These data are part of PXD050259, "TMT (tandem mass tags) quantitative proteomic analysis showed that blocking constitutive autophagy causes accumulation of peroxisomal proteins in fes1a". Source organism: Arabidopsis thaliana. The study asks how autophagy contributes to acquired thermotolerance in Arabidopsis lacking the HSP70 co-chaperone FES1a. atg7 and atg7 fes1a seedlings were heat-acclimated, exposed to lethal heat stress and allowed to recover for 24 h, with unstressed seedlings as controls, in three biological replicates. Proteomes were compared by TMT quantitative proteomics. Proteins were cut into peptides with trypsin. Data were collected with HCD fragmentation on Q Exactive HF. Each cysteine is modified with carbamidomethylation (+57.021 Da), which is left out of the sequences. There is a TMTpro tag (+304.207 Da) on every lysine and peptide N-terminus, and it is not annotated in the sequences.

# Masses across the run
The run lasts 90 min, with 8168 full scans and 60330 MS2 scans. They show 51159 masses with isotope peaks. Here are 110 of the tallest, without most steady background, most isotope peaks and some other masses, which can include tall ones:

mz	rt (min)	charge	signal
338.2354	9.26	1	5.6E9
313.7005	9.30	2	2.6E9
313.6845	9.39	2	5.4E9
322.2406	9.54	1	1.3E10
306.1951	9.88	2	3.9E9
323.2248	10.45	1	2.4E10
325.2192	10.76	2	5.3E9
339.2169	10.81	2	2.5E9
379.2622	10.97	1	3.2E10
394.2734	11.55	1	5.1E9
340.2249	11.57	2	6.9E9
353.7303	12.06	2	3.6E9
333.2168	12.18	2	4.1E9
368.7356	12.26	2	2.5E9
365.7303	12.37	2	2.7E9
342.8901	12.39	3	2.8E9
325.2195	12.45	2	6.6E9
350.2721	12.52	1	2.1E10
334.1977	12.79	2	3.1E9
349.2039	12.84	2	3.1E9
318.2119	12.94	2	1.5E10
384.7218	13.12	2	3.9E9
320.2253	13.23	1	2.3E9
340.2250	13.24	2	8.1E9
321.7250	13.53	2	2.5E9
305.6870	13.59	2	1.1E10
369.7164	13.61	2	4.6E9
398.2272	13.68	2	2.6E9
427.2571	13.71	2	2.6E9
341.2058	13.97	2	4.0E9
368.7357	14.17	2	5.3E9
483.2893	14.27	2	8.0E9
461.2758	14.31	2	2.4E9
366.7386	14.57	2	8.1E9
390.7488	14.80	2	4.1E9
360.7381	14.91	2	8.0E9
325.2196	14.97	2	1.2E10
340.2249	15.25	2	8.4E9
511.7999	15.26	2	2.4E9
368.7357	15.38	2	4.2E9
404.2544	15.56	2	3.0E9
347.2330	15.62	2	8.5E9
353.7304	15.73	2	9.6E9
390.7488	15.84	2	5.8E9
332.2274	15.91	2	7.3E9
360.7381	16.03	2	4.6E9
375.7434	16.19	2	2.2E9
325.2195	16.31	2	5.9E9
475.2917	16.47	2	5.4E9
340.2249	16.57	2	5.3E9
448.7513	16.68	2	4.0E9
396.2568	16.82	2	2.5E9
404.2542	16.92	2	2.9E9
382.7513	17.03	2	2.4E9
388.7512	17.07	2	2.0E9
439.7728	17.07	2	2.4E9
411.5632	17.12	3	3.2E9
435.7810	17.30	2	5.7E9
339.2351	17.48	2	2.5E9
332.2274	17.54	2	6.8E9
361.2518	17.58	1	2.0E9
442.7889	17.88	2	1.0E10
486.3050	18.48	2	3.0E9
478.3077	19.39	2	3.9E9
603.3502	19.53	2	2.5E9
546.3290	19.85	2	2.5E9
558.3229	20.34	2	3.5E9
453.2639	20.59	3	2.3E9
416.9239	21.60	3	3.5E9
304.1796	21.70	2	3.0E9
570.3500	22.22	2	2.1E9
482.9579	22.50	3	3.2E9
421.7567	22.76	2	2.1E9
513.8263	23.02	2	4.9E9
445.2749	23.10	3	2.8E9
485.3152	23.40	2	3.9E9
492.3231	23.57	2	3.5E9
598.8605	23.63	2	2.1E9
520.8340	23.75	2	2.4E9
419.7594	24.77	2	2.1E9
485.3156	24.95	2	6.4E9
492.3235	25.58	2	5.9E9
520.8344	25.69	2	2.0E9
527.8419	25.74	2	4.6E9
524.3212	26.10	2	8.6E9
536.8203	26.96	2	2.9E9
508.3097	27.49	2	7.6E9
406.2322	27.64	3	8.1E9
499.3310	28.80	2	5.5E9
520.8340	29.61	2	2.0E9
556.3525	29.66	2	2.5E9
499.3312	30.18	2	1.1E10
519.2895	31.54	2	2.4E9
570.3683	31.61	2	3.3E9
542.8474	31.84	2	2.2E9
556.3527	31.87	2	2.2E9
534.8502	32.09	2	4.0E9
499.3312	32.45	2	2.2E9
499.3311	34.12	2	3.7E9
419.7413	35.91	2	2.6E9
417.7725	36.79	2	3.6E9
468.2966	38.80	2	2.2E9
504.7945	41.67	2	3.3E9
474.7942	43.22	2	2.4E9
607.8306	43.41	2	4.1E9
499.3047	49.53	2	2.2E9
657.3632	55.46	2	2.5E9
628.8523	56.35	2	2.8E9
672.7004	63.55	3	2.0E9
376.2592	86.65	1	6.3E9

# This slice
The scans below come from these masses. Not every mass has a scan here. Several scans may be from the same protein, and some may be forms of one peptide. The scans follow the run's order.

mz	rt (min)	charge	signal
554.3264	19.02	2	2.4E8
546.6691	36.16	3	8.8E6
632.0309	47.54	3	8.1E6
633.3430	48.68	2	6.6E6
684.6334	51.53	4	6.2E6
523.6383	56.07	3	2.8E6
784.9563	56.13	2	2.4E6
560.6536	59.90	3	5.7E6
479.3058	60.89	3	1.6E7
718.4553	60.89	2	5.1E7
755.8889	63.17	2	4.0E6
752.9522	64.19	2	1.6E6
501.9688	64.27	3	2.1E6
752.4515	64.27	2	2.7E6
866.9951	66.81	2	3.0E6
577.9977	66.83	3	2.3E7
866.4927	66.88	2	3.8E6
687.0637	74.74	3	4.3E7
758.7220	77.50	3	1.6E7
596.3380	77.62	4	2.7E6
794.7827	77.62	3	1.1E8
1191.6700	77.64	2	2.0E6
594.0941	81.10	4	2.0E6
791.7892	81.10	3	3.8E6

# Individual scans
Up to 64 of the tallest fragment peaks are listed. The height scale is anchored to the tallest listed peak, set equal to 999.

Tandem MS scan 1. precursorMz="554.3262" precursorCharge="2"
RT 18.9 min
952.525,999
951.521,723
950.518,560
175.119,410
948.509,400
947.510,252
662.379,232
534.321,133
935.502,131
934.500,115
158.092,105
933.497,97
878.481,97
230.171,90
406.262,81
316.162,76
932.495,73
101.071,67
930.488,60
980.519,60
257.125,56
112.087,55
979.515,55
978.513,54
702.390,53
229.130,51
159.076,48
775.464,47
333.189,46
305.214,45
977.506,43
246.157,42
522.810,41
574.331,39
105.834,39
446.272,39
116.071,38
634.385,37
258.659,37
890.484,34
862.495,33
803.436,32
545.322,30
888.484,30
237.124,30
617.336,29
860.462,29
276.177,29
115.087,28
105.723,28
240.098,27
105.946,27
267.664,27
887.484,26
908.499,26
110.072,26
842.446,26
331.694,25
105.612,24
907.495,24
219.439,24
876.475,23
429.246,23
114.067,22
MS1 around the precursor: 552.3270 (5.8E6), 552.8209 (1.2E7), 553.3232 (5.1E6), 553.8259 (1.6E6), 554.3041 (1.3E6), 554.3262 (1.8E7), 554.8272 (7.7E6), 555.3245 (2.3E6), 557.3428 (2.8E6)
Best hit: TQQISAR, almost certain
Peaks accounted for: 101.071 immonium Q; 112.087 immonium R-NH3; 158.092 y1-NH3; 175.119 y1; 229.130 y2-NH3; 246.157 y2; 305.214 intact tag; 316.162 y3-NH3; 333.189 y3; 406.262 b1; 429.246 y4-NH3; 446.272 y4; 534.321 b2; 545.322 p-H2O^2+; 574.331 y5; 634.385 a3; 662.379 b3; 702.390 y6; 775.464 b4; 862.495 b5

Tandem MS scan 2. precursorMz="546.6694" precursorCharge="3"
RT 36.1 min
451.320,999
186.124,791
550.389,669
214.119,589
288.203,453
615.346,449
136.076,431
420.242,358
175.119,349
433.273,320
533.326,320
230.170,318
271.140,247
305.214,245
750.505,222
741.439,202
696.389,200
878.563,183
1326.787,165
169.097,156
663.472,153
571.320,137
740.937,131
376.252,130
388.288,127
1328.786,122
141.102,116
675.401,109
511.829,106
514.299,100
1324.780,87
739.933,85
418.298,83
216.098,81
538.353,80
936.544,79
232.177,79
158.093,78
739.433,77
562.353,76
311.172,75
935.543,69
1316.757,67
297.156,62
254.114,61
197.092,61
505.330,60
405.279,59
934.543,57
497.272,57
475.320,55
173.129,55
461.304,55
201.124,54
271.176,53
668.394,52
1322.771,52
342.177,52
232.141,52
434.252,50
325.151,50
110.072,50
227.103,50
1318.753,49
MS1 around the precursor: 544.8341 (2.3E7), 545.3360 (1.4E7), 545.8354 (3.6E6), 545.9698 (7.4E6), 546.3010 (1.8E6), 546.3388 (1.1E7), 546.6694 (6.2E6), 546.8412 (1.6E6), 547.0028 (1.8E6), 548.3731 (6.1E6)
Best hit: AVKDTPELR picked at isotope +1, almost certain
Peaks accounted for: 158.093 y1-NH3; 175.119 y1; 271.176 y2-NH3; 288.203 y2; 305.214 intact tag; 376.252 b1; 475.320 b2; 497.272 y4-NH3; 511.829 b4^2+; 514.299 y4; 562.353 b5^2+; 615.346 y5; 675.401 b7^2+

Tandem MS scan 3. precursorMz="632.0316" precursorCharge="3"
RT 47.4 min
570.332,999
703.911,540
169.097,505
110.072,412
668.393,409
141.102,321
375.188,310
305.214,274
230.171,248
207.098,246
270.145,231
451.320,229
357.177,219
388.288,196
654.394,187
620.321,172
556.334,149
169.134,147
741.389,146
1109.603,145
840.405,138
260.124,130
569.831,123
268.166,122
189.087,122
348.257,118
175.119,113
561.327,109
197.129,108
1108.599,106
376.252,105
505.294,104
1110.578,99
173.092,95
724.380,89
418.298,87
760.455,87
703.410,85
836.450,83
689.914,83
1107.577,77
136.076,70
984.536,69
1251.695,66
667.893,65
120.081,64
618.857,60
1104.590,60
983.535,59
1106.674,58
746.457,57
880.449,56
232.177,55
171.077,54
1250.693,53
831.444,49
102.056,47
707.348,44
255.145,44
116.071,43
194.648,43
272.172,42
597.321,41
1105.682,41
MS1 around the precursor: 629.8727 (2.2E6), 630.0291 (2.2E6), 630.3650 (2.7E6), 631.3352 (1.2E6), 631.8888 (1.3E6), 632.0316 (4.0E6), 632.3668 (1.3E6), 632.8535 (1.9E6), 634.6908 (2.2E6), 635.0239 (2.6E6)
Best hit: AEDSKPVAIPATS, almost certain
Peaks accounted for: 102.056 immonium E; 189.087 y2-H2O; 207.098 y2; 260.124 y3-H2O; 268.166 internal PVA; 270.145 internal PAT; 305.214 intact tag; 348.257 a1; 357.177 y4-H2O; 375.188 y4; 376.252 b1; 505.294 b2; 561.327 b5-H2O^2+; 570.332 b5^2+; 618.857 b6^2+; 620.321 b3; 668.393 b7^2+; 703.911 b8^2+; 707.348 b4; 760.455 b9^2+

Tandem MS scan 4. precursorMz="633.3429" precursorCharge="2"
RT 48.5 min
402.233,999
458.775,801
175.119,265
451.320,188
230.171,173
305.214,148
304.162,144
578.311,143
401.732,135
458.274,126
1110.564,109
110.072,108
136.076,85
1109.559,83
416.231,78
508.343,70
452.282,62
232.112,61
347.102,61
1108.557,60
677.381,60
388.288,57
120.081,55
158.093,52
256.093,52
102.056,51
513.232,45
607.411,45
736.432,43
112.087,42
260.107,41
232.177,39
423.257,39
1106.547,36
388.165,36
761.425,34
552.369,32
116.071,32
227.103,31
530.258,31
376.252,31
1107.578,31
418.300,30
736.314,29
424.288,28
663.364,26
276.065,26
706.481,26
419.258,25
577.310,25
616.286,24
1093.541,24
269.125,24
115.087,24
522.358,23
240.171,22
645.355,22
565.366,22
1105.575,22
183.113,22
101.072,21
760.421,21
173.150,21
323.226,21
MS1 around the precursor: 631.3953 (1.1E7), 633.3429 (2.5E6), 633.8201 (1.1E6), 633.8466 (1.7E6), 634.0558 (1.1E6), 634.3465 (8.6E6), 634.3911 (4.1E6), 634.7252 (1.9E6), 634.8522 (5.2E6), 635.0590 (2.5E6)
Best hit: FLGNPEER, highly likely
Peaks accounted for: 102.056 immonium E; 112.087 immonium R-NH3; 120.081 immonium F; 158.093 y1-NH3; 175.119 y1; 304.162 y2; 305.214 intact tag; 424.288 a1; 452.282 b1; 513.232 y4-NH3; 530.258 y4; 565.366 b2; 736.432 b4

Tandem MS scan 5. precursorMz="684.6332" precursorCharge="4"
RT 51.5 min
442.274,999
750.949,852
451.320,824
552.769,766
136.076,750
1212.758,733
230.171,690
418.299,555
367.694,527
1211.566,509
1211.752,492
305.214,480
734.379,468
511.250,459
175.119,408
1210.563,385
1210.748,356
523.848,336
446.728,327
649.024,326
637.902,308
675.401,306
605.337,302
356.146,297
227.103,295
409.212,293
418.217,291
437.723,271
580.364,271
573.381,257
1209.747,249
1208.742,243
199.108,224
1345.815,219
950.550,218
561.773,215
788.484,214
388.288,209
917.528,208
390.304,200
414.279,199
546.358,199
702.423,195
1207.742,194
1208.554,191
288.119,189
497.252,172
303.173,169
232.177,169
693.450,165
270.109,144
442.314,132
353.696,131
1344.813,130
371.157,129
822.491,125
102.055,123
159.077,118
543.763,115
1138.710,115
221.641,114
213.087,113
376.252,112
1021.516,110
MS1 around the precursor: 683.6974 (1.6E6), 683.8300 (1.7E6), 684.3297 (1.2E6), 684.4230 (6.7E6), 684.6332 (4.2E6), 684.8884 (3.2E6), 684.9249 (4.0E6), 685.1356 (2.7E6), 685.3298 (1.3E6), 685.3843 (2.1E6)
Best hit: HYETGETLPEEVYKK, almost certain
Peaks accounted for: 102.055 immonium E; 136.076 immonium Y; 159.077 internal TG; 199.108 internal PE-CO; 221.641 b1^2+; 227.103 internal PE; 270.109 internal ETG-H2O; 288.119 internal ETG; 303.173 b2^2+; 305.214 intact tag; 356.146 internal PEE; 367.694 b3^2+; 409.212 b4-H2O^2+; 414.279 a1; 418.217 b4^2+; 437.723 b5-H2O^2+; 442.274 b1; 442.314 y2^2+; 446.728 b5^2+; 451.320 y1; 511.250 b6^2+; 523.848 y3^2+; 552.769 b7-H2O^2+; 561.773 b7^2+; 573.381 y4^2+; 605.337 b2; 637.902 y5^2+; 702.423 y6^2+; 734.379 b3; 750.949 y7^2+

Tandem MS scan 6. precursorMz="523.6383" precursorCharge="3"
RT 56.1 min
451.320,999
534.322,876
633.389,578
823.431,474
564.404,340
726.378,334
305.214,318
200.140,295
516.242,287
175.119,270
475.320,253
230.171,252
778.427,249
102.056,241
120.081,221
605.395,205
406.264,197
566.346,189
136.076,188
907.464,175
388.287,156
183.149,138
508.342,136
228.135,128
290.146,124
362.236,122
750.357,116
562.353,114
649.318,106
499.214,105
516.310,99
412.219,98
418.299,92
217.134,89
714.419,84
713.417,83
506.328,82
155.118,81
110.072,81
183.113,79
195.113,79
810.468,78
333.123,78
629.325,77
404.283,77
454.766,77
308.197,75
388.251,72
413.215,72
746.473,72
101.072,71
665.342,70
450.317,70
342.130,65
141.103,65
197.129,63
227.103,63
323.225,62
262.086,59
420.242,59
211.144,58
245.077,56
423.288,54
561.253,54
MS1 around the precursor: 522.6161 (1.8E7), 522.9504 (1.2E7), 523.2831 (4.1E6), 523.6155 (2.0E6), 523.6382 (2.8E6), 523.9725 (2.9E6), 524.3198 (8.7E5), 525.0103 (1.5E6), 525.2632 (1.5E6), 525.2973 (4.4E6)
Best hit: TQVIPPLPEDR, almost certain
Peaks accounted for: 101.072 immonium Q; 102.056 immonium E; 175.119 y1; 290.146 y2; 305.214 intact tag; 308.197 internal IPP; 342.130 internal PED; 406.264 b1; 412.219 y7^2+; 499.214 y4-NH3; 506.328 a2; 516.242 y4; 516.310 b2-H2O; 534.322 b2; 605.395 a3; 629.325 y5; 633.389 b3; 649.318 internal PPLPED; 726.378 y6; 746.473 b4; 823.431 y7

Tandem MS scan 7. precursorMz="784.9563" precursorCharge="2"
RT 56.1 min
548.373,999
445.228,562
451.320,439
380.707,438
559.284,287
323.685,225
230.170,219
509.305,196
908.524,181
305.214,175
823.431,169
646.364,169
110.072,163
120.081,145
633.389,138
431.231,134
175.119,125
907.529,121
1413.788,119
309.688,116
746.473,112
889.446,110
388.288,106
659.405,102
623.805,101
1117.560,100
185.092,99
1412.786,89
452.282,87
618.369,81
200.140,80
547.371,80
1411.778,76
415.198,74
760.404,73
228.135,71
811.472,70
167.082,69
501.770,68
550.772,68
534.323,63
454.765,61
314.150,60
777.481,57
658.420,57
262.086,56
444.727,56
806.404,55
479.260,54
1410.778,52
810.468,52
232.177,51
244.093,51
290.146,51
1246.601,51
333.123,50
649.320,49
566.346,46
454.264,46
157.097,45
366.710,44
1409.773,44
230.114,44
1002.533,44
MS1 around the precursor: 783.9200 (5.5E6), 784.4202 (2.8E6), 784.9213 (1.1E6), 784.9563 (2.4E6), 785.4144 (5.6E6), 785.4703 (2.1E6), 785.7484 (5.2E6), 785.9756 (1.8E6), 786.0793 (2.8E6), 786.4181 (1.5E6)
The same neutral mass as scan 6, in a different charge state and at about the same time. Shared peaks include that scan's b2, b3, b4, y1, y2 and y7.
Best hit: TQVIPPLPEDR, highly likely
Peaks accounted for: 175.119 y1; 290.146 y2; 305.214 intact tag; 534.323 b2; 633.389 b3; 746.473 b4; 806.404 y7-NH3; 823.431 y7

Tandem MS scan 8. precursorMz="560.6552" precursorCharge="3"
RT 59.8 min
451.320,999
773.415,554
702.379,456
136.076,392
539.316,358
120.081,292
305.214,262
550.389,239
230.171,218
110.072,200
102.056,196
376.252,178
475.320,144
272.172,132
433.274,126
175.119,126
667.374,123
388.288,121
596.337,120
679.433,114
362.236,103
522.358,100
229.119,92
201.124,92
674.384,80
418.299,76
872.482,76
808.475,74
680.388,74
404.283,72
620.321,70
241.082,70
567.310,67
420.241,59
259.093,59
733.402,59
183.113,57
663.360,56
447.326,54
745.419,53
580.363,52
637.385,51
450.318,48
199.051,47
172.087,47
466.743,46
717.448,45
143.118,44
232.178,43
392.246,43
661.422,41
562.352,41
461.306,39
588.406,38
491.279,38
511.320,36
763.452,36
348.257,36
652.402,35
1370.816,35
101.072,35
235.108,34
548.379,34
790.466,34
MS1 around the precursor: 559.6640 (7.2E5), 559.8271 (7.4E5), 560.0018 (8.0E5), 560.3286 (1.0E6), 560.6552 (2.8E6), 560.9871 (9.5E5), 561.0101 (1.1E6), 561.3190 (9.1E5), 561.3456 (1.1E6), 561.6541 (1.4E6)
Best hit: AYYAVEEVK, almost certain
Peaks accounted for: 102.056 immonium E; 136.076 immonium Y; 201.124 internal VE-CO; 229.119 internal VE; 235.108 internal YA; 241.082 internal EE-H2O; 259.093 internal EE; 305.214 intact tag; 348.257 a1; 376.252 b1; 451.320 y1; 511.320 a2; 539.316 b2; 550.389 y2; 661.422 y3-H2O; 674.384 a3; 679.433 y3; 702.379 b3; 745.419 a4; 773.415 b4; 790.466 y4-H2O; 808.475 y4; 872.482 b5

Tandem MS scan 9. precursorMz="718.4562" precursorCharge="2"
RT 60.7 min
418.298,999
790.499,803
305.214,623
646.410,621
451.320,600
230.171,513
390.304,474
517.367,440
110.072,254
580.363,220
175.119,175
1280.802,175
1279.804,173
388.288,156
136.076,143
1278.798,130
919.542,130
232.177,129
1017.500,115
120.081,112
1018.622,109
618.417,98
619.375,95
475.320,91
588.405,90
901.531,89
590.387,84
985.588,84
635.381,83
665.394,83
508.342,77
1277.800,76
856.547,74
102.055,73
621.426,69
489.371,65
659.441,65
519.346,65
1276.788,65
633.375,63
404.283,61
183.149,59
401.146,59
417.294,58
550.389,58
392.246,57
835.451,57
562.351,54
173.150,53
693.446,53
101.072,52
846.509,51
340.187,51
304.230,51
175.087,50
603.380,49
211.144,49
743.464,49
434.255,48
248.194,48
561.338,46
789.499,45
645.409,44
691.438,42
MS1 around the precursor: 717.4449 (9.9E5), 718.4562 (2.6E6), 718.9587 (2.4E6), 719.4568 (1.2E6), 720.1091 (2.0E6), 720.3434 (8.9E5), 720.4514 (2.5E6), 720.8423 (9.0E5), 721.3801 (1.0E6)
Best hit: LVEPLEK, almost certain
Peaks accounted for: 102.055 immonium E; 183.149 internal PL-CO; 211.144 internal PL; 305.214 intact tag; 340.187 internal EPL; 390.304 a1; 418.298 b1; 451.320 y1; 489.371 a2; 517.367 b2; 562.351 y2-H2O; 580.363 y2; 618.417 a3; 646.410 b3; 693.446 y3; 743.464 b4; 790.499 y4; 856.547 b5; 901.531 y5-H2O; 919.542 y5; 985.588 b6

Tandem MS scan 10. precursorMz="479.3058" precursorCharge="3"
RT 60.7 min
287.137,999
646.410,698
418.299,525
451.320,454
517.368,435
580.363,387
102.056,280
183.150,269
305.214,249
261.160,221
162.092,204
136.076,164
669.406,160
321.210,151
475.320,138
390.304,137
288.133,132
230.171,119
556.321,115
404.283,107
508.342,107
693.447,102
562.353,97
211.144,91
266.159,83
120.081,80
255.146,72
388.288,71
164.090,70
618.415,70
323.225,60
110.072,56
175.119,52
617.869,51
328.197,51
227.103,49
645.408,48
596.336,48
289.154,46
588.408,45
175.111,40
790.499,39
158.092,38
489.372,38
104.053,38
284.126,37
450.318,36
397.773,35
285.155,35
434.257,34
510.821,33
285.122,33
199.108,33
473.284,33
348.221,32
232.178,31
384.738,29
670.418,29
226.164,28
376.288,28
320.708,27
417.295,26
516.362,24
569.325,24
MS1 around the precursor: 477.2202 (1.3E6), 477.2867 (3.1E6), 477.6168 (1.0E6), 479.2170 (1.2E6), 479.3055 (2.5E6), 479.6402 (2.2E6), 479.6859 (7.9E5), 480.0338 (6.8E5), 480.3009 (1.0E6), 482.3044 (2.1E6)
Same neutral mass as scan 9, in a different charge state and at about the same time. The peaks in common include that scan's b1, b2, b3, y1, y2, y3 and y4.
Best hit: LVEPLEK, almost certain
Peaks accounted for: 102.056 immonium E; 226.164 y1^2+; 305.214 intact tag; 390.304 a1; 418.299 b1; 451.320 y1; 489.372 a2; 517.368 b2; 562.353 y2-H2O; 580.363 y2; 618.415 a3; 646.410 b3; 693.447 y3; 790.499 y4

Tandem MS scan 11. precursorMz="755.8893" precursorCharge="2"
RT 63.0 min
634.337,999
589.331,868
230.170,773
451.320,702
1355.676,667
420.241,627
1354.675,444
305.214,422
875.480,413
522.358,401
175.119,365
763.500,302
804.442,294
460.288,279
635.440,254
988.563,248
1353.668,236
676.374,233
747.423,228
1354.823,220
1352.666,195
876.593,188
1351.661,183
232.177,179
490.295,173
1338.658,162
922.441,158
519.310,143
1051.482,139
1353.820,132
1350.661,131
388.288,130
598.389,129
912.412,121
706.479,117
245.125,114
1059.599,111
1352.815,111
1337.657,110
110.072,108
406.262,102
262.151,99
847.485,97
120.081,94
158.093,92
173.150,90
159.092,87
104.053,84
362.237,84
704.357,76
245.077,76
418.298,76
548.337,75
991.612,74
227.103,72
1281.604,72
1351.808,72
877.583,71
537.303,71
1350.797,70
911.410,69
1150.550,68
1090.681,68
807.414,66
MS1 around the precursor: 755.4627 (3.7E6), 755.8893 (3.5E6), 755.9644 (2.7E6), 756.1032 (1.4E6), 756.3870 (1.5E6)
Best hit: GGAWMDEVVSR, almost certain
Peaks accounted for: 104.053 immonium M; 158.093 y1-NH3; 159.092 immonium W; 175.119 y1; 245.125 y2-NH3; 262.151 y2; 305.214 intact tag; 362.237 b1; 460.288 y4; 490.295 b3; 589.331 y5; 676.374 b4; 704.357 y6; 807.414 b5; 922.441 b6; 1051.482 b7; 1150.550 b8
Looks chimeric with: DVDIGALAK, charge 2, m/z 755.46; its peaks: 451.320 y1; 519.310 b2; 522.358 y2; 634.337 b3; 635.440 y3; 706.479 y4; 747.423 b4; 763.500 y5; 804.442 b5; 875.480 b6; 988.563 b7; 991.612 y7; 1059.599 b8; 1090.681 y8

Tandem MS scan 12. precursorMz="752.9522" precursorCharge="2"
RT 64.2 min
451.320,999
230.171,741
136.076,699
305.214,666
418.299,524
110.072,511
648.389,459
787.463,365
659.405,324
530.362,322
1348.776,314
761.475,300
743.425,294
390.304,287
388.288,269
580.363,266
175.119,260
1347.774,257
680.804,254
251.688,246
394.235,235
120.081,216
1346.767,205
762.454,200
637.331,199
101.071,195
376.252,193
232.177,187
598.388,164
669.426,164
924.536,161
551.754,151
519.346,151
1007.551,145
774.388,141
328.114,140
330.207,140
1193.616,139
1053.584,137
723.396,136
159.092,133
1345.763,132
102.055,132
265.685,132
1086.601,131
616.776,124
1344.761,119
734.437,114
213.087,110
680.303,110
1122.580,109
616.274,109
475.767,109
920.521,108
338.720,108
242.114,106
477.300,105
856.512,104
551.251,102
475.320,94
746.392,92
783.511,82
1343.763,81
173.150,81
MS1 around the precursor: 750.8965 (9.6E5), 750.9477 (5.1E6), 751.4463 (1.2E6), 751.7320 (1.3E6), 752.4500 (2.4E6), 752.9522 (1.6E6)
Best hit: LTELYEK picked at isotope +1, almost certain
Peaks accounted for: 102.055 immonium E; 136.076 immonium Y; 305.214 intact tag; 390.304 a1; 418.299 b1; 451.320 y1; 519.346 b2; 580.363 y2; 648.389 b3; 743.425 y3; 761.475 b4; 856.512 y4; 924.536 b5; 1053.584 b6; 1086.601 y6

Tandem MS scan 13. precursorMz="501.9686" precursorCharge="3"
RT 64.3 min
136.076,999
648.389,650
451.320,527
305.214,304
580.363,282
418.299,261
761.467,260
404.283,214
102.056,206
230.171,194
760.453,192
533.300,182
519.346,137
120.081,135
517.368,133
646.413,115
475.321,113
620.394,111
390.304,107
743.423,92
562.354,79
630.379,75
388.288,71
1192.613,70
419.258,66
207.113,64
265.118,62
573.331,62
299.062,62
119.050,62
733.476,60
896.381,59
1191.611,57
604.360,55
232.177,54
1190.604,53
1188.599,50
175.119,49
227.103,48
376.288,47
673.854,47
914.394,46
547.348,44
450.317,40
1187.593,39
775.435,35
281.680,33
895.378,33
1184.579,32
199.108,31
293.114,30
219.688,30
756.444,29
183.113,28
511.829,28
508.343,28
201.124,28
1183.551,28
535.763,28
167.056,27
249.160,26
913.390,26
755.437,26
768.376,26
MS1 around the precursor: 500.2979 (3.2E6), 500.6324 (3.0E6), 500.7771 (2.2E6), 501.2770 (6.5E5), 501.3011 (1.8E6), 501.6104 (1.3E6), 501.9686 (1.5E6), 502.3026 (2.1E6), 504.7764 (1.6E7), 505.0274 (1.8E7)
Best hit: LTELYEK, almost certain
Peaks accounted for: 102.056 immonium E; 136.076 immonium Y; 265.118 internal YE-CO; 281.680 y2-H2O^2+; 293.114 internal YE; 305.214 intact tag; 390.304 a1; 418.299 b1; 451.320 y1; 519.346 b2; 562.354 y2-H2O; 580.363 y2; 620.394 a3; 630.379 b3-H2O; 648.389 b3; 733.476 a4; 743.423 y3; 761.467 b4

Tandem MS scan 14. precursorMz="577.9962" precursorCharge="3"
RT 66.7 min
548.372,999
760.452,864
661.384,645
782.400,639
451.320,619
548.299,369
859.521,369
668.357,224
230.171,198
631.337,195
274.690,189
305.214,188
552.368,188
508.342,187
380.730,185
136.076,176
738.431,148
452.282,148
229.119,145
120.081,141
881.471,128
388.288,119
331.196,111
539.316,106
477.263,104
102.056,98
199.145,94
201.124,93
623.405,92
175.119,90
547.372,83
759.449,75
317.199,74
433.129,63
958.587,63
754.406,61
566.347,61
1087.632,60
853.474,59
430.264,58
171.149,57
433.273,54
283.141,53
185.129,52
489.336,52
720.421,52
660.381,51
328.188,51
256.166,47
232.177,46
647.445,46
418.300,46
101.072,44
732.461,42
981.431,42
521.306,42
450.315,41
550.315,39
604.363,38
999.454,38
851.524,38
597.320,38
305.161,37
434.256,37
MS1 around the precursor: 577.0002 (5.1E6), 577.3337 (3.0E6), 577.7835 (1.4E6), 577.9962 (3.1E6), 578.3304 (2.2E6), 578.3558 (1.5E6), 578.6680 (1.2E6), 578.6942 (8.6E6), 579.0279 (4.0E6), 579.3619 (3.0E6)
Best hit: FSENVLDATK, almost certain
Peaks accounted for: 102.056 immonium E; 120.081 immonium F; 305.214 intact tag; 328.188 internal VLD; 451.320 y1; 452.282 b1; 521.306 b2-H2O; 539.316 b2; 552.368 y2; 623.405 y3; 668.357 b3; 720.421 y4-H2O; 738.431 y4; 754.406 a4; 782.400 b4; 851.524 y5; 853.474 a5; 881.471 b5
Looks chimeric with: QDIVVVEVPK, charge 3, m/z 578.69; its peaks: 548.299 b2; 548.372 y2; 647.445 y3; 661.384 b3; 760.452 b4; 859.521 b5; 958.587 b6; 1087.632 b7

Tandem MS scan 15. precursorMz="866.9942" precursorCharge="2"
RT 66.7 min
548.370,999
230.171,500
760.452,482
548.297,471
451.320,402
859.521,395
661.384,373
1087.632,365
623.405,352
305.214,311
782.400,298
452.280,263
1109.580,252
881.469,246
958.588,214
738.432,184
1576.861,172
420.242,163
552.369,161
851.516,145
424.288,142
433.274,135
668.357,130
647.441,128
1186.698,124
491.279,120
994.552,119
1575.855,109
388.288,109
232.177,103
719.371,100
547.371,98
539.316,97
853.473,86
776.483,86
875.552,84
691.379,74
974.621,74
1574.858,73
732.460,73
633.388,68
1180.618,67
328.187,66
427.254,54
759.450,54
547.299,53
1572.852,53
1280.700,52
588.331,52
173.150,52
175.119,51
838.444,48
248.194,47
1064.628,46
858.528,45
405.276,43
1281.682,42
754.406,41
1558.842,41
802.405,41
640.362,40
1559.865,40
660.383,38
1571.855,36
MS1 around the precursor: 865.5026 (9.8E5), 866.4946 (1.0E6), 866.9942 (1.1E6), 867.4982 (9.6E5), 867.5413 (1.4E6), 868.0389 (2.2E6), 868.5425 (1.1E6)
Best hit: FSENVLDATK picked at isotope +1, almost certain
Peaks accounted for: 305.214 intact tag; 328.187 internal VLD; 424.288 a1; 451.320 y1; 452.280 b1; 539.316 b2; 552.369 y2; 588.331 y8-H2O^2+; 623.405 y3; 640.362 a3; 668.357 b3; 738.432 y4; 754.406 a4; 782.400 b4; 851.516 y5; 853.473 a5; 881.469 b5; 994.552 b6; 1064.628 y7; 1109.580 b7; 1180.618 b8; 1280.700 y9

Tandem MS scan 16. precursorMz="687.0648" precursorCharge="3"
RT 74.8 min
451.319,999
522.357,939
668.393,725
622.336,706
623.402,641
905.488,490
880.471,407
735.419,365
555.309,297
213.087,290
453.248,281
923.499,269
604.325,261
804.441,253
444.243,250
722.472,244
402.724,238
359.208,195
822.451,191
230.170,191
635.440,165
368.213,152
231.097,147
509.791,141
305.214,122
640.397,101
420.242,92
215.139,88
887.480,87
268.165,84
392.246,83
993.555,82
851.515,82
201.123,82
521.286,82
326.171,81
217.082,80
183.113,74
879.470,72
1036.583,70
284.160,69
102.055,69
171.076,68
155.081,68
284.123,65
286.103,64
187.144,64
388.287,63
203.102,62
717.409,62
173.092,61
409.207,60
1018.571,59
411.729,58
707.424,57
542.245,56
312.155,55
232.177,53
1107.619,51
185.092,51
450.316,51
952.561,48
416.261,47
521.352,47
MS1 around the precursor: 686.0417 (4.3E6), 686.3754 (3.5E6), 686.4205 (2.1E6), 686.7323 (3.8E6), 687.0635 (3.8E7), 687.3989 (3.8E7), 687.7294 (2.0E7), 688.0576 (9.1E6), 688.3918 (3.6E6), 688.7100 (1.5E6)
Best hit: DTTISTLATEVTAK, almost certain
Peaks accounted for: 102.055 immonium E; 155.081 internal AT-H2O; 173.092 internal AT; 183.113 internal IS-H2O; 185.092 internal TT-H2O; 187.144 internal TI-CO; 201.123 internal IS; 203.102 internal TT; 213.087 internal TE-H2O; 215.139 internal TI; 231.097 internal TE; 305.214 intact tag; 392.246 a1; 420.242 b1; 451.319 y1; 521.286 b2; 522.357 y2; 604.325 b3-H2O; 622.336 b3; 623.402 y3; 707.424 a4; 717.409 b4-H2O; 722.472 y4; 735.419 b4; 804.441 b5-H2O; 822.451 b5; 851.515 y5; 905.488 b6-H2O; 923.499 b6; 952.561 y6; 1018.571 b7-H2O; 1036.583 b7; 1107.619 b8

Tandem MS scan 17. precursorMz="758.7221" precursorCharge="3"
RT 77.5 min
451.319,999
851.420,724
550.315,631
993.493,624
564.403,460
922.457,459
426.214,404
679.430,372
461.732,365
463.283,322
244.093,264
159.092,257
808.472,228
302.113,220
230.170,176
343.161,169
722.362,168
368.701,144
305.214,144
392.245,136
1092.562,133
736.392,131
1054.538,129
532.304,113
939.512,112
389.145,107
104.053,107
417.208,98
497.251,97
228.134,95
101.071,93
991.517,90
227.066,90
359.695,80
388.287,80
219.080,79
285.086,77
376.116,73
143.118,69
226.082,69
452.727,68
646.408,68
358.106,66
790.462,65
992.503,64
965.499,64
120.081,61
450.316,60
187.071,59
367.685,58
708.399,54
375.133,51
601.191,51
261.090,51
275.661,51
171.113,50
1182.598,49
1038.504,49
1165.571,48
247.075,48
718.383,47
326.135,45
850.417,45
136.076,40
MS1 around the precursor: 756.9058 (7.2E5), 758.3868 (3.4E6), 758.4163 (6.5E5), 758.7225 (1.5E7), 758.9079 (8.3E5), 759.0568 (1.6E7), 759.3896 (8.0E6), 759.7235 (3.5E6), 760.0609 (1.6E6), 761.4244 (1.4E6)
Best hit: SASWDAAVQDMEDLK, almost certain
Peaks accounted for: 101.071 immonium Q; 104.053 immonium M; 143.118 internal AV-CO; 159.092 immonium W; 171.113 internal AV; 187.071 internal DA; 219.080 internal DM-CO; 228.134 internal VQ; 244.093 internal QD; 247.075 internal DM; 261.090 internal ME; 302.113 internal WD; 305.214 intact tag; 343.161 internal VQD; 358.106 internal DME-H2O; 375.133 internal QDM; 376.116 internal DME; 389.145 internal SWD; 392.245 b1; 451.319 y1; 463.283 b2; 532.304 b3-H2O; 550.315 b3; 564.403 y2; 679.430 y3; 708.399 a4; 718.383 b4-H2O; 736.392 b4; 790.462 y4-H2O; 808.472 y4; 851.420 b5; 922.457 b6; 939.512 y5; 965.499 a7; 993.493 b7; 1054.538 y6; 1092.562 b8; 1165.571 y7-NH3; 1182.598 y7

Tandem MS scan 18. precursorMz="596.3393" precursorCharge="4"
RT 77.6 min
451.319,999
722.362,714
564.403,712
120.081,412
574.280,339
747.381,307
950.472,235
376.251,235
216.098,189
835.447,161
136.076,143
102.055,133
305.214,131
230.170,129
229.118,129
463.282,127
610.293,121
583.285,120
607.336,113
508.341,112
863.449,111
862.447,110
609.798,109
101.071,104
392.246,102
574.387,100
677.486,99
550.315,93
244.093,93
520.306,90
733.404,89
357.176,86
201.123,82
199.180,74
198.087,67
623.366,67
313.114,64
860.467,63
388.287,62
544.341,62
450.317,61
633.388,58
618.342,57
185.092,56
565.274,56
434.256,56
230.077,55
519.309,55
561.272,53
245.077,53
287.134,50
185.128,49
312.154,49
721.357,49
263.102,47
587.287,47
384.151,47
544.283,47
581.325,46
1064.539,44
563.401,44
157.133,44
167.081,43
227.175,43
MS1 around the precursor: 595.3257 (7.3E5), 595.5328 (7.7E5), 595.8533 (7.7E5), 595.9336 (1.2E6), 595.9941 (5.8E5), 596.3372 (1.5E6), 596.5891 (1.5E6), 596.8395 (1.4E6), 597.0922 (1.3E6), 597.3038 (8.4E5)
Best hit: ASSGDLDNTAIIDQILK, almost certain
Peaks accounted for: 101.071 immonium Q; 157.133 internal AI-CO; 185.128 internal AI; 198.087 internal NT-H2O; 199.180 internal II-CO; 201.123 internal DL-CO; 216.098 internal NT; 227.175 internal II; 229.118 internal DL; 230.077 internal DN; 244.093 internal DQ; 287.134 internal NTA; 305.214 intact tag; 357.176 internal IDQ; 376.251 b1; 451.319 y1; 463.282 b2; 550.315 b3; 564.403 y2; 607.336 b4; 677.486 y3; 722.362 b5; 835.447 b6; 950.472 b7

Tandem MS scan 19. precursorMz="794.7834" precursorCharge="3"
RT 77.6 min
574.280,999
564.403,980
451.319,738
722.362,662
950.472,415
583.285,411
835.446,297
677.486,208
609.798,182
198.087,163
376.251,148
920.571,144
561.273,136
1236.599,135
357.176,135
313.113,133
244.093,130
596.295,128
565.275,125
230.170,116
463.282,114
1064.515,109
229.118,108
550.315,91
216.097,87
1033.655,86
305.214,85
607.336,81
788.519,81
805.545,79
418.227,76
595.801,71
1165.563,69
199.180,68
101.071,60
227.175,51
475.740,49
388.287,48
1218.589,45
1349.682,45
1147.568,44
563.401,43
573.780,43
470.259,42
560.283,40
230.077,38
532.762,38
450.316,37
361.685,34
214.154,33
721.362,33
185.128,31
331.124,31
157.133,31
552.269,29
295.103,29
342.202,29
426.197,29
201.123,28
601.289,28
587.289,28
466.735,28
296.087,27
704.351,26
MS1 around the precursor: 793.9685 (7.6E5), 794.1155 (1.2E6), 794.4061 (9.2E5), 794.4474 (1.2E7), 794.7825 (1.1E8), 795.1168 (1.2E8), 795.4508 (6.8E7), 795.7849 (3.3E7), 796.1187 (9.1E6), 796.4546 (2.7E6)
Same neutral mass as scan 18, in a different charge state and at about the same time. The peaks in common include that scan's b3, b4, b5, b6, b7, y1, y2 and y3.
Best hit: ASSGDLDNTAIIDQILK, almost certain
Peaks accounted for: 101.071 immonium Q; 157.133 internal AI-CO; 185.128 internal AI; 198.087 internal NT-H2O; 199.180 internal II-CO; 201.123 internal DL-CO; 216.097 internal NT; 227.175 internal II; 229.118 internal DL; 230.077 internal DN; 244.093 internal DQ; 305.214 intact tag; 313.113 internal DNT-H2O; 331.124 internal DNT; 342.202 internal IID; 357.176 internal IDQ; 376.251 b1; 451.319 y1; 463.282 b2; 470.259 internal IIDQ; 550.315 b3; 564.403 y2; 607.336 b4; 677.486 y3; 704.351 b5-H2O; 722.362 b5; 788.519 y4-NH3; 805.545 y4; 835.446 b6; 920.571 y5; 950.472 b7; 1033.655 y6; 1064.515 b8; 1165.563 b9; 1218.589 b10-H2O; 1236.599 b10; 1349.682 b11

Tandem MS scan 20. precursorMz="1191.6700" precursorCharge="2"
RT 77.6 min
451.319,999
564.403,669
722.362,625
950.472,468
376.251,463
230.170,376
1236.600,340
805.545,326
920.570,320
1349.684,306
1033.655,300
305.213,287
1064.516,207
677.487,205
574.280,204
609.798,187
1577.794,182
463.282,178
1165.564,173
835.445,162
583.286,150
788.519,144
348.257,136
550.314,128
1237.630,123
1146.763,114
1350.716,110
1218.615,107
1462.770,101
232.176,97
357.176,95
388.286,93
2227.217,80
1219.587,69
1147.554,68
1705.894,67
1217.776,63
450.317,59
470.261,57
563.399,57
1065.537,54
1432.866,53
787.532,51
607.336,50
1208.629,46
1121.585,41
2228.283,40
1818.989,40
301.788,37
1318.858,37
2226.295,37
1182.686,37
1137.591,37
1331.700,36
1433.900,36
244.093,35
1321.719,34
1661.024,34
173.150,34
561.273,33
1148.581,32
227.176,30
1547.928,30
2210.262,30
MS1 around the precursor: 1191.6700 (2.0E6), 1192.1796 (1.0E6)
The same neutral mass as scan 18, at another charge and at about the same time. Shared peaks include scan 18's b3, b4, b5, b6, b7, y1, y2 and y3.
Best hit: ASSGDLDNTAIIDQILK, almost certain
Peaks accounted for: 227.176 internal II; 244.093 internal DQ; 305.213 intact tag; 348.257 a1; 357.176 internal IDQ; 376.251 b1; 451.319 y1; 463.282 b2; 470.261 internal IIDQ; 550.314 b3; 564.403 y2; 607.336 b4; 677.487 y3; 722.362 b5; 787.532 y4-H2O; 788.519 y4-NH3; 805.545 y4; 835.445 b6; 920.570 y5; 950.472 b7; 1033.655 y6; 1064.516 b8; 1147.554 b9-H2O; 1165.564 b9; 1217.776 y8; 1236.600 b10; 1349.684 b11; 1432.866 y10; 1462.770 b12; 1577.794 b13

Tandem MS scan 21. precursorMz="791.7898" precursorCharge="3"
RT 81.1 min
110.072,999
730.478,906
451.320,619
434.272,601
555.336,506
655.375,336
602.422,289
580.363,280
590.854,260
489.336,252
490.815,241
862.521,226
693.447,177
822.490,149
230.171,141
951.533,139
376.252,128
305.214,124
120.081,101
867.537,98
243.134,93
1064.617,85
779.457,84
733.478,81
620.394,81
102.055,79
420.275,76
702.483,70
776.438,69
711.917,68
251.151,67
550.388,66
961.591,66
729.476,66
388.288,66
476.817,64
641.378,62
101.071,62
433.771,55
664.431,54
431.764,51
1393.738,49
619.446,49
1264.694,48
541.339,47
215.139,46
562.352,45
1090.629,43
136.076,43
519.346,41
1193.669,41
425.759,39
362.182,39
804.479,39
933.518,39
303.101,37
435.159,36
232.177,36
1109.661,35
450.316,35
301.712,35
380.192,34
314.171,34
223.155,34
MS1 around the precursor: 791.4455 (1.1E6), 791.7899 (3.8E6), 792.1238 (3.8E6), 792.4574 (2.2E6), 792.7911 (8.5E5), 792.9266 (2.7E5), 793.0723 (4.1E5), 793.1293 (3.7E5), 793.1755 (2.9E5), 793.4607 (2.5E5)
Best hit: ALLQHLEAELEELEK, almost certain
Peaks accounted for: 101.071 immonium Q; 102.055 immonium E; 110.072 immonium H; 215.139 internal LE-CO; 223.155 internal HL-CO; 243.134 internal LE; 251.151 internal HL; 305.214 intact tag; 314.171 internal LEA; 362.182 internal HLE-H2O; 376.252 b1; 380.192 internal HLE; 425.759 b5-NH3^2+; 434.272 b5^2+; 451.320 y1; 489.336 b2; 490.815 b6^2+; 555.336 b7^2+; 562.352 y2-H2O; 580.363 y2; 590.854 b8^2+; 602.422 b3; 655.375 b9^2+; 693.447 y3; 702.483 a4; 711.917 b10^2+; 730.478 b4; 776.438 b11^2+; 804.479 y4-H2O; 822.490 y4; 867.537 b5; 933.518 y5-H2O; 951.533 y5; 1064.617 y6; 1109.661 b7; 1193.669 y7; 1264.694 y8; 1393.738 y9

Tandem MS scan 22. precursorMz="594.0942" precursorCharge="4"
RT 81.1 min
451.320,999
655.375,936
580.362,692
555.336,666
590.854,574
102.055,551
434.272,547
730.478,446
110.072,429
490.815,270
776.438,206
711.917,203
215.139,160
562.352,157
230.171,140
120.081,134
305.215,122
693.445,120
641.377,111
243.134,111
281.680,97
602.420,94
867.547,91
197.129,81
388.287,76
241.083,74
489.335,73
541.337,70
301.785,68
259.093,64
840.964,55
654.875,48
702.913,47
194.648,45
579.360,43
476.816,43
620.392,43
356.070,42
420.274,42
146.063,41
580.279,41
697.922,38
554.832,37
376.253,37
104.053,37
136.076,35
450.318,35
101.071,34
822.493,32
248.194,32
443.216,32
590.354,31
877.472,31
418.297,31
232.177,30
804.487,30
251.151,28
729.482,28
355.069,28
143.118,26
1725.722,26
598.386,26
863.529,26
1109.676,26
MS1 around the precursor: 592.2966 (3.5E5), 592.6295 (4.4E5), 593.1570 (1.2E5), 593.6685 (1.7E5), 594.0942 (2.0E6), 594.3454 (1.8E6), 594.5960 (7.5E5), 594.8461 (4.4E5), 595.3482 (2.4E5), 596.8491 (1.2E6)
Same neutral mass as scan 21, at another charge and at about the same time. Recurring here: scan 21's b8^2+, b9^2+, b10^2+, b11^2+, y1, y2, y3 and y4.
Best hit: ALLQHLEAELEELEK, almost certain
Peaks accounted for: 101.071 immonium Q; 102.055 immonium E; 110.072 immonium H; 215.139 internal LE-CO; 241.083 internal EE-H2O; 243.134 internal LE; 251.151 internal HL; 259.093 internal EE; 281.680 y2-H2O^2+; 305.215 intact tag; 376.253 b1; 434.272 b5^2+; 443.216 internal LEAE; 451.320 y1; 489.335 b2; 490.815 b6^2+; 555.336 b7^2+; 562.352 y2-H2O; 580.362 y2; 590.854 b8^2+; 602.420 b3; 655.375 b9^2+; 693.445 y3; 702.913 b10-H2O^2+; 711.917 b10^2+; 730.478 b4; 776.438 b11^2+; 822.493 y4; 840.964 b12^2+; 877.472 y12-H2O^2+

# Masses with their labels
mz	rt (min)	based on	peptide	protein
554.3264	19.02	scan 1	TQQISAR	RPN8A (or a close relative)
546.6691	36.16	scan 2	AVKDTPELR picked at isotope +1	OOP (or a close relative)
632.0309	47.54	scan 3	AEDSKPVAIPATS	RPN8A
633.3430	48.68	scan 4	FLGNPEER	CHR11 (or a close relative)
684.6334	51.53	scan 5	HYETGETLPEEVYKK	OOP
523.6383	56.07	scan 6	TQVIPPLPEDR	OOP (or a close relative)
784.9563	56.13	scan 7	TQVIPPLPEDR	OOP (or a close relative)
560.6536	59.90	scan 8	AYYAVEEVK	RPN8A (or a close relative)
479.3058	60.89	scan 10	LVEPLEK	OOP (or a close relative)
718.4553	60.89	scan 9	LVEPLEK	OOP (or a close relative)
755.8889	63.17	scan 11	GGAWMDEVVSR	OOP
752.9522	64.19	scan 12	LTELYEK picked at isotope +1	CHR11 (or a close relative)
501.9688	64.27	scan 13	LTELYEK	CHR11 (or a close relative)
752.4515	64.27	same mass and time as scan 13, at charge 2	LTELYEK	CHR11 (or a close relative)
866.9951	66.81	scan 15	FSENVLDATK picked at isotope +1	OOP (or a close relative)
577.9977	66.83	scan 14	FSENVLDATK	OOP (or a close relative)
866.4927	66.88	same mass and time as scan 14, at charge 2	FSENVLDATK	OOP (or a close relative)
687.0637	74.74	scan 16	DTTISTLATEVTAK	RPN8A (or a close relative)
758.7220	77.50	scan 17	SASWDAAVQDMEDLK	OOP
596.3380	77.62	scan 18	ASSGDLDNTAIIDQILK	OOP (or a close relative)
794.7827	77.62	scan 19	ASSGDLDNTAIIDQILK	OOP (or a close relative)
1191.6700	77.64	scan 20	ASSGDLDNTAIIDQILK	OOP (or a close relative)
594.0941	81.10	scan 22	ALLQHLEAELEELEK	OOP
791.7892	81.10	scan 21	ALLQHLEAELEELEK	OOP

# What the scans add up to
- Scans 1, 3, 8 and 16: 4 peptides of 26S proteasome non-ATPase regulatory subunit 7 homolog A (RPN8A, O24412). These scans cover residues 6-12, 144-152, 189-202 and 296-308 of its 308 residues. 3 of the peptides could also come from a close relative.
- Scans 2, 5, 6, 7, 9, 10, 11, 14, 15, 17, 18, 19, 20, 21 and 22: 9 peptides of Organellar oligopeptidase A, chloroplastic/mitochondrial (OOP, Q94AM1). These scans cover residues 123-137, 146-152, 169-177, 260-269, 344-360, 398-412, 518-528, 623-637 and 686-696 of its 791 residues. 5 of the peptides could also come from a close relative.
- Scans 4, 12 and 13: 2 peptides of ISWI chromatin-remodeling complex ATPase CHR11 (CHR11, Q8RWY3). These scans cover residues 269-276 and 790-796 of its 1056 residues. Each could also come from a close relative.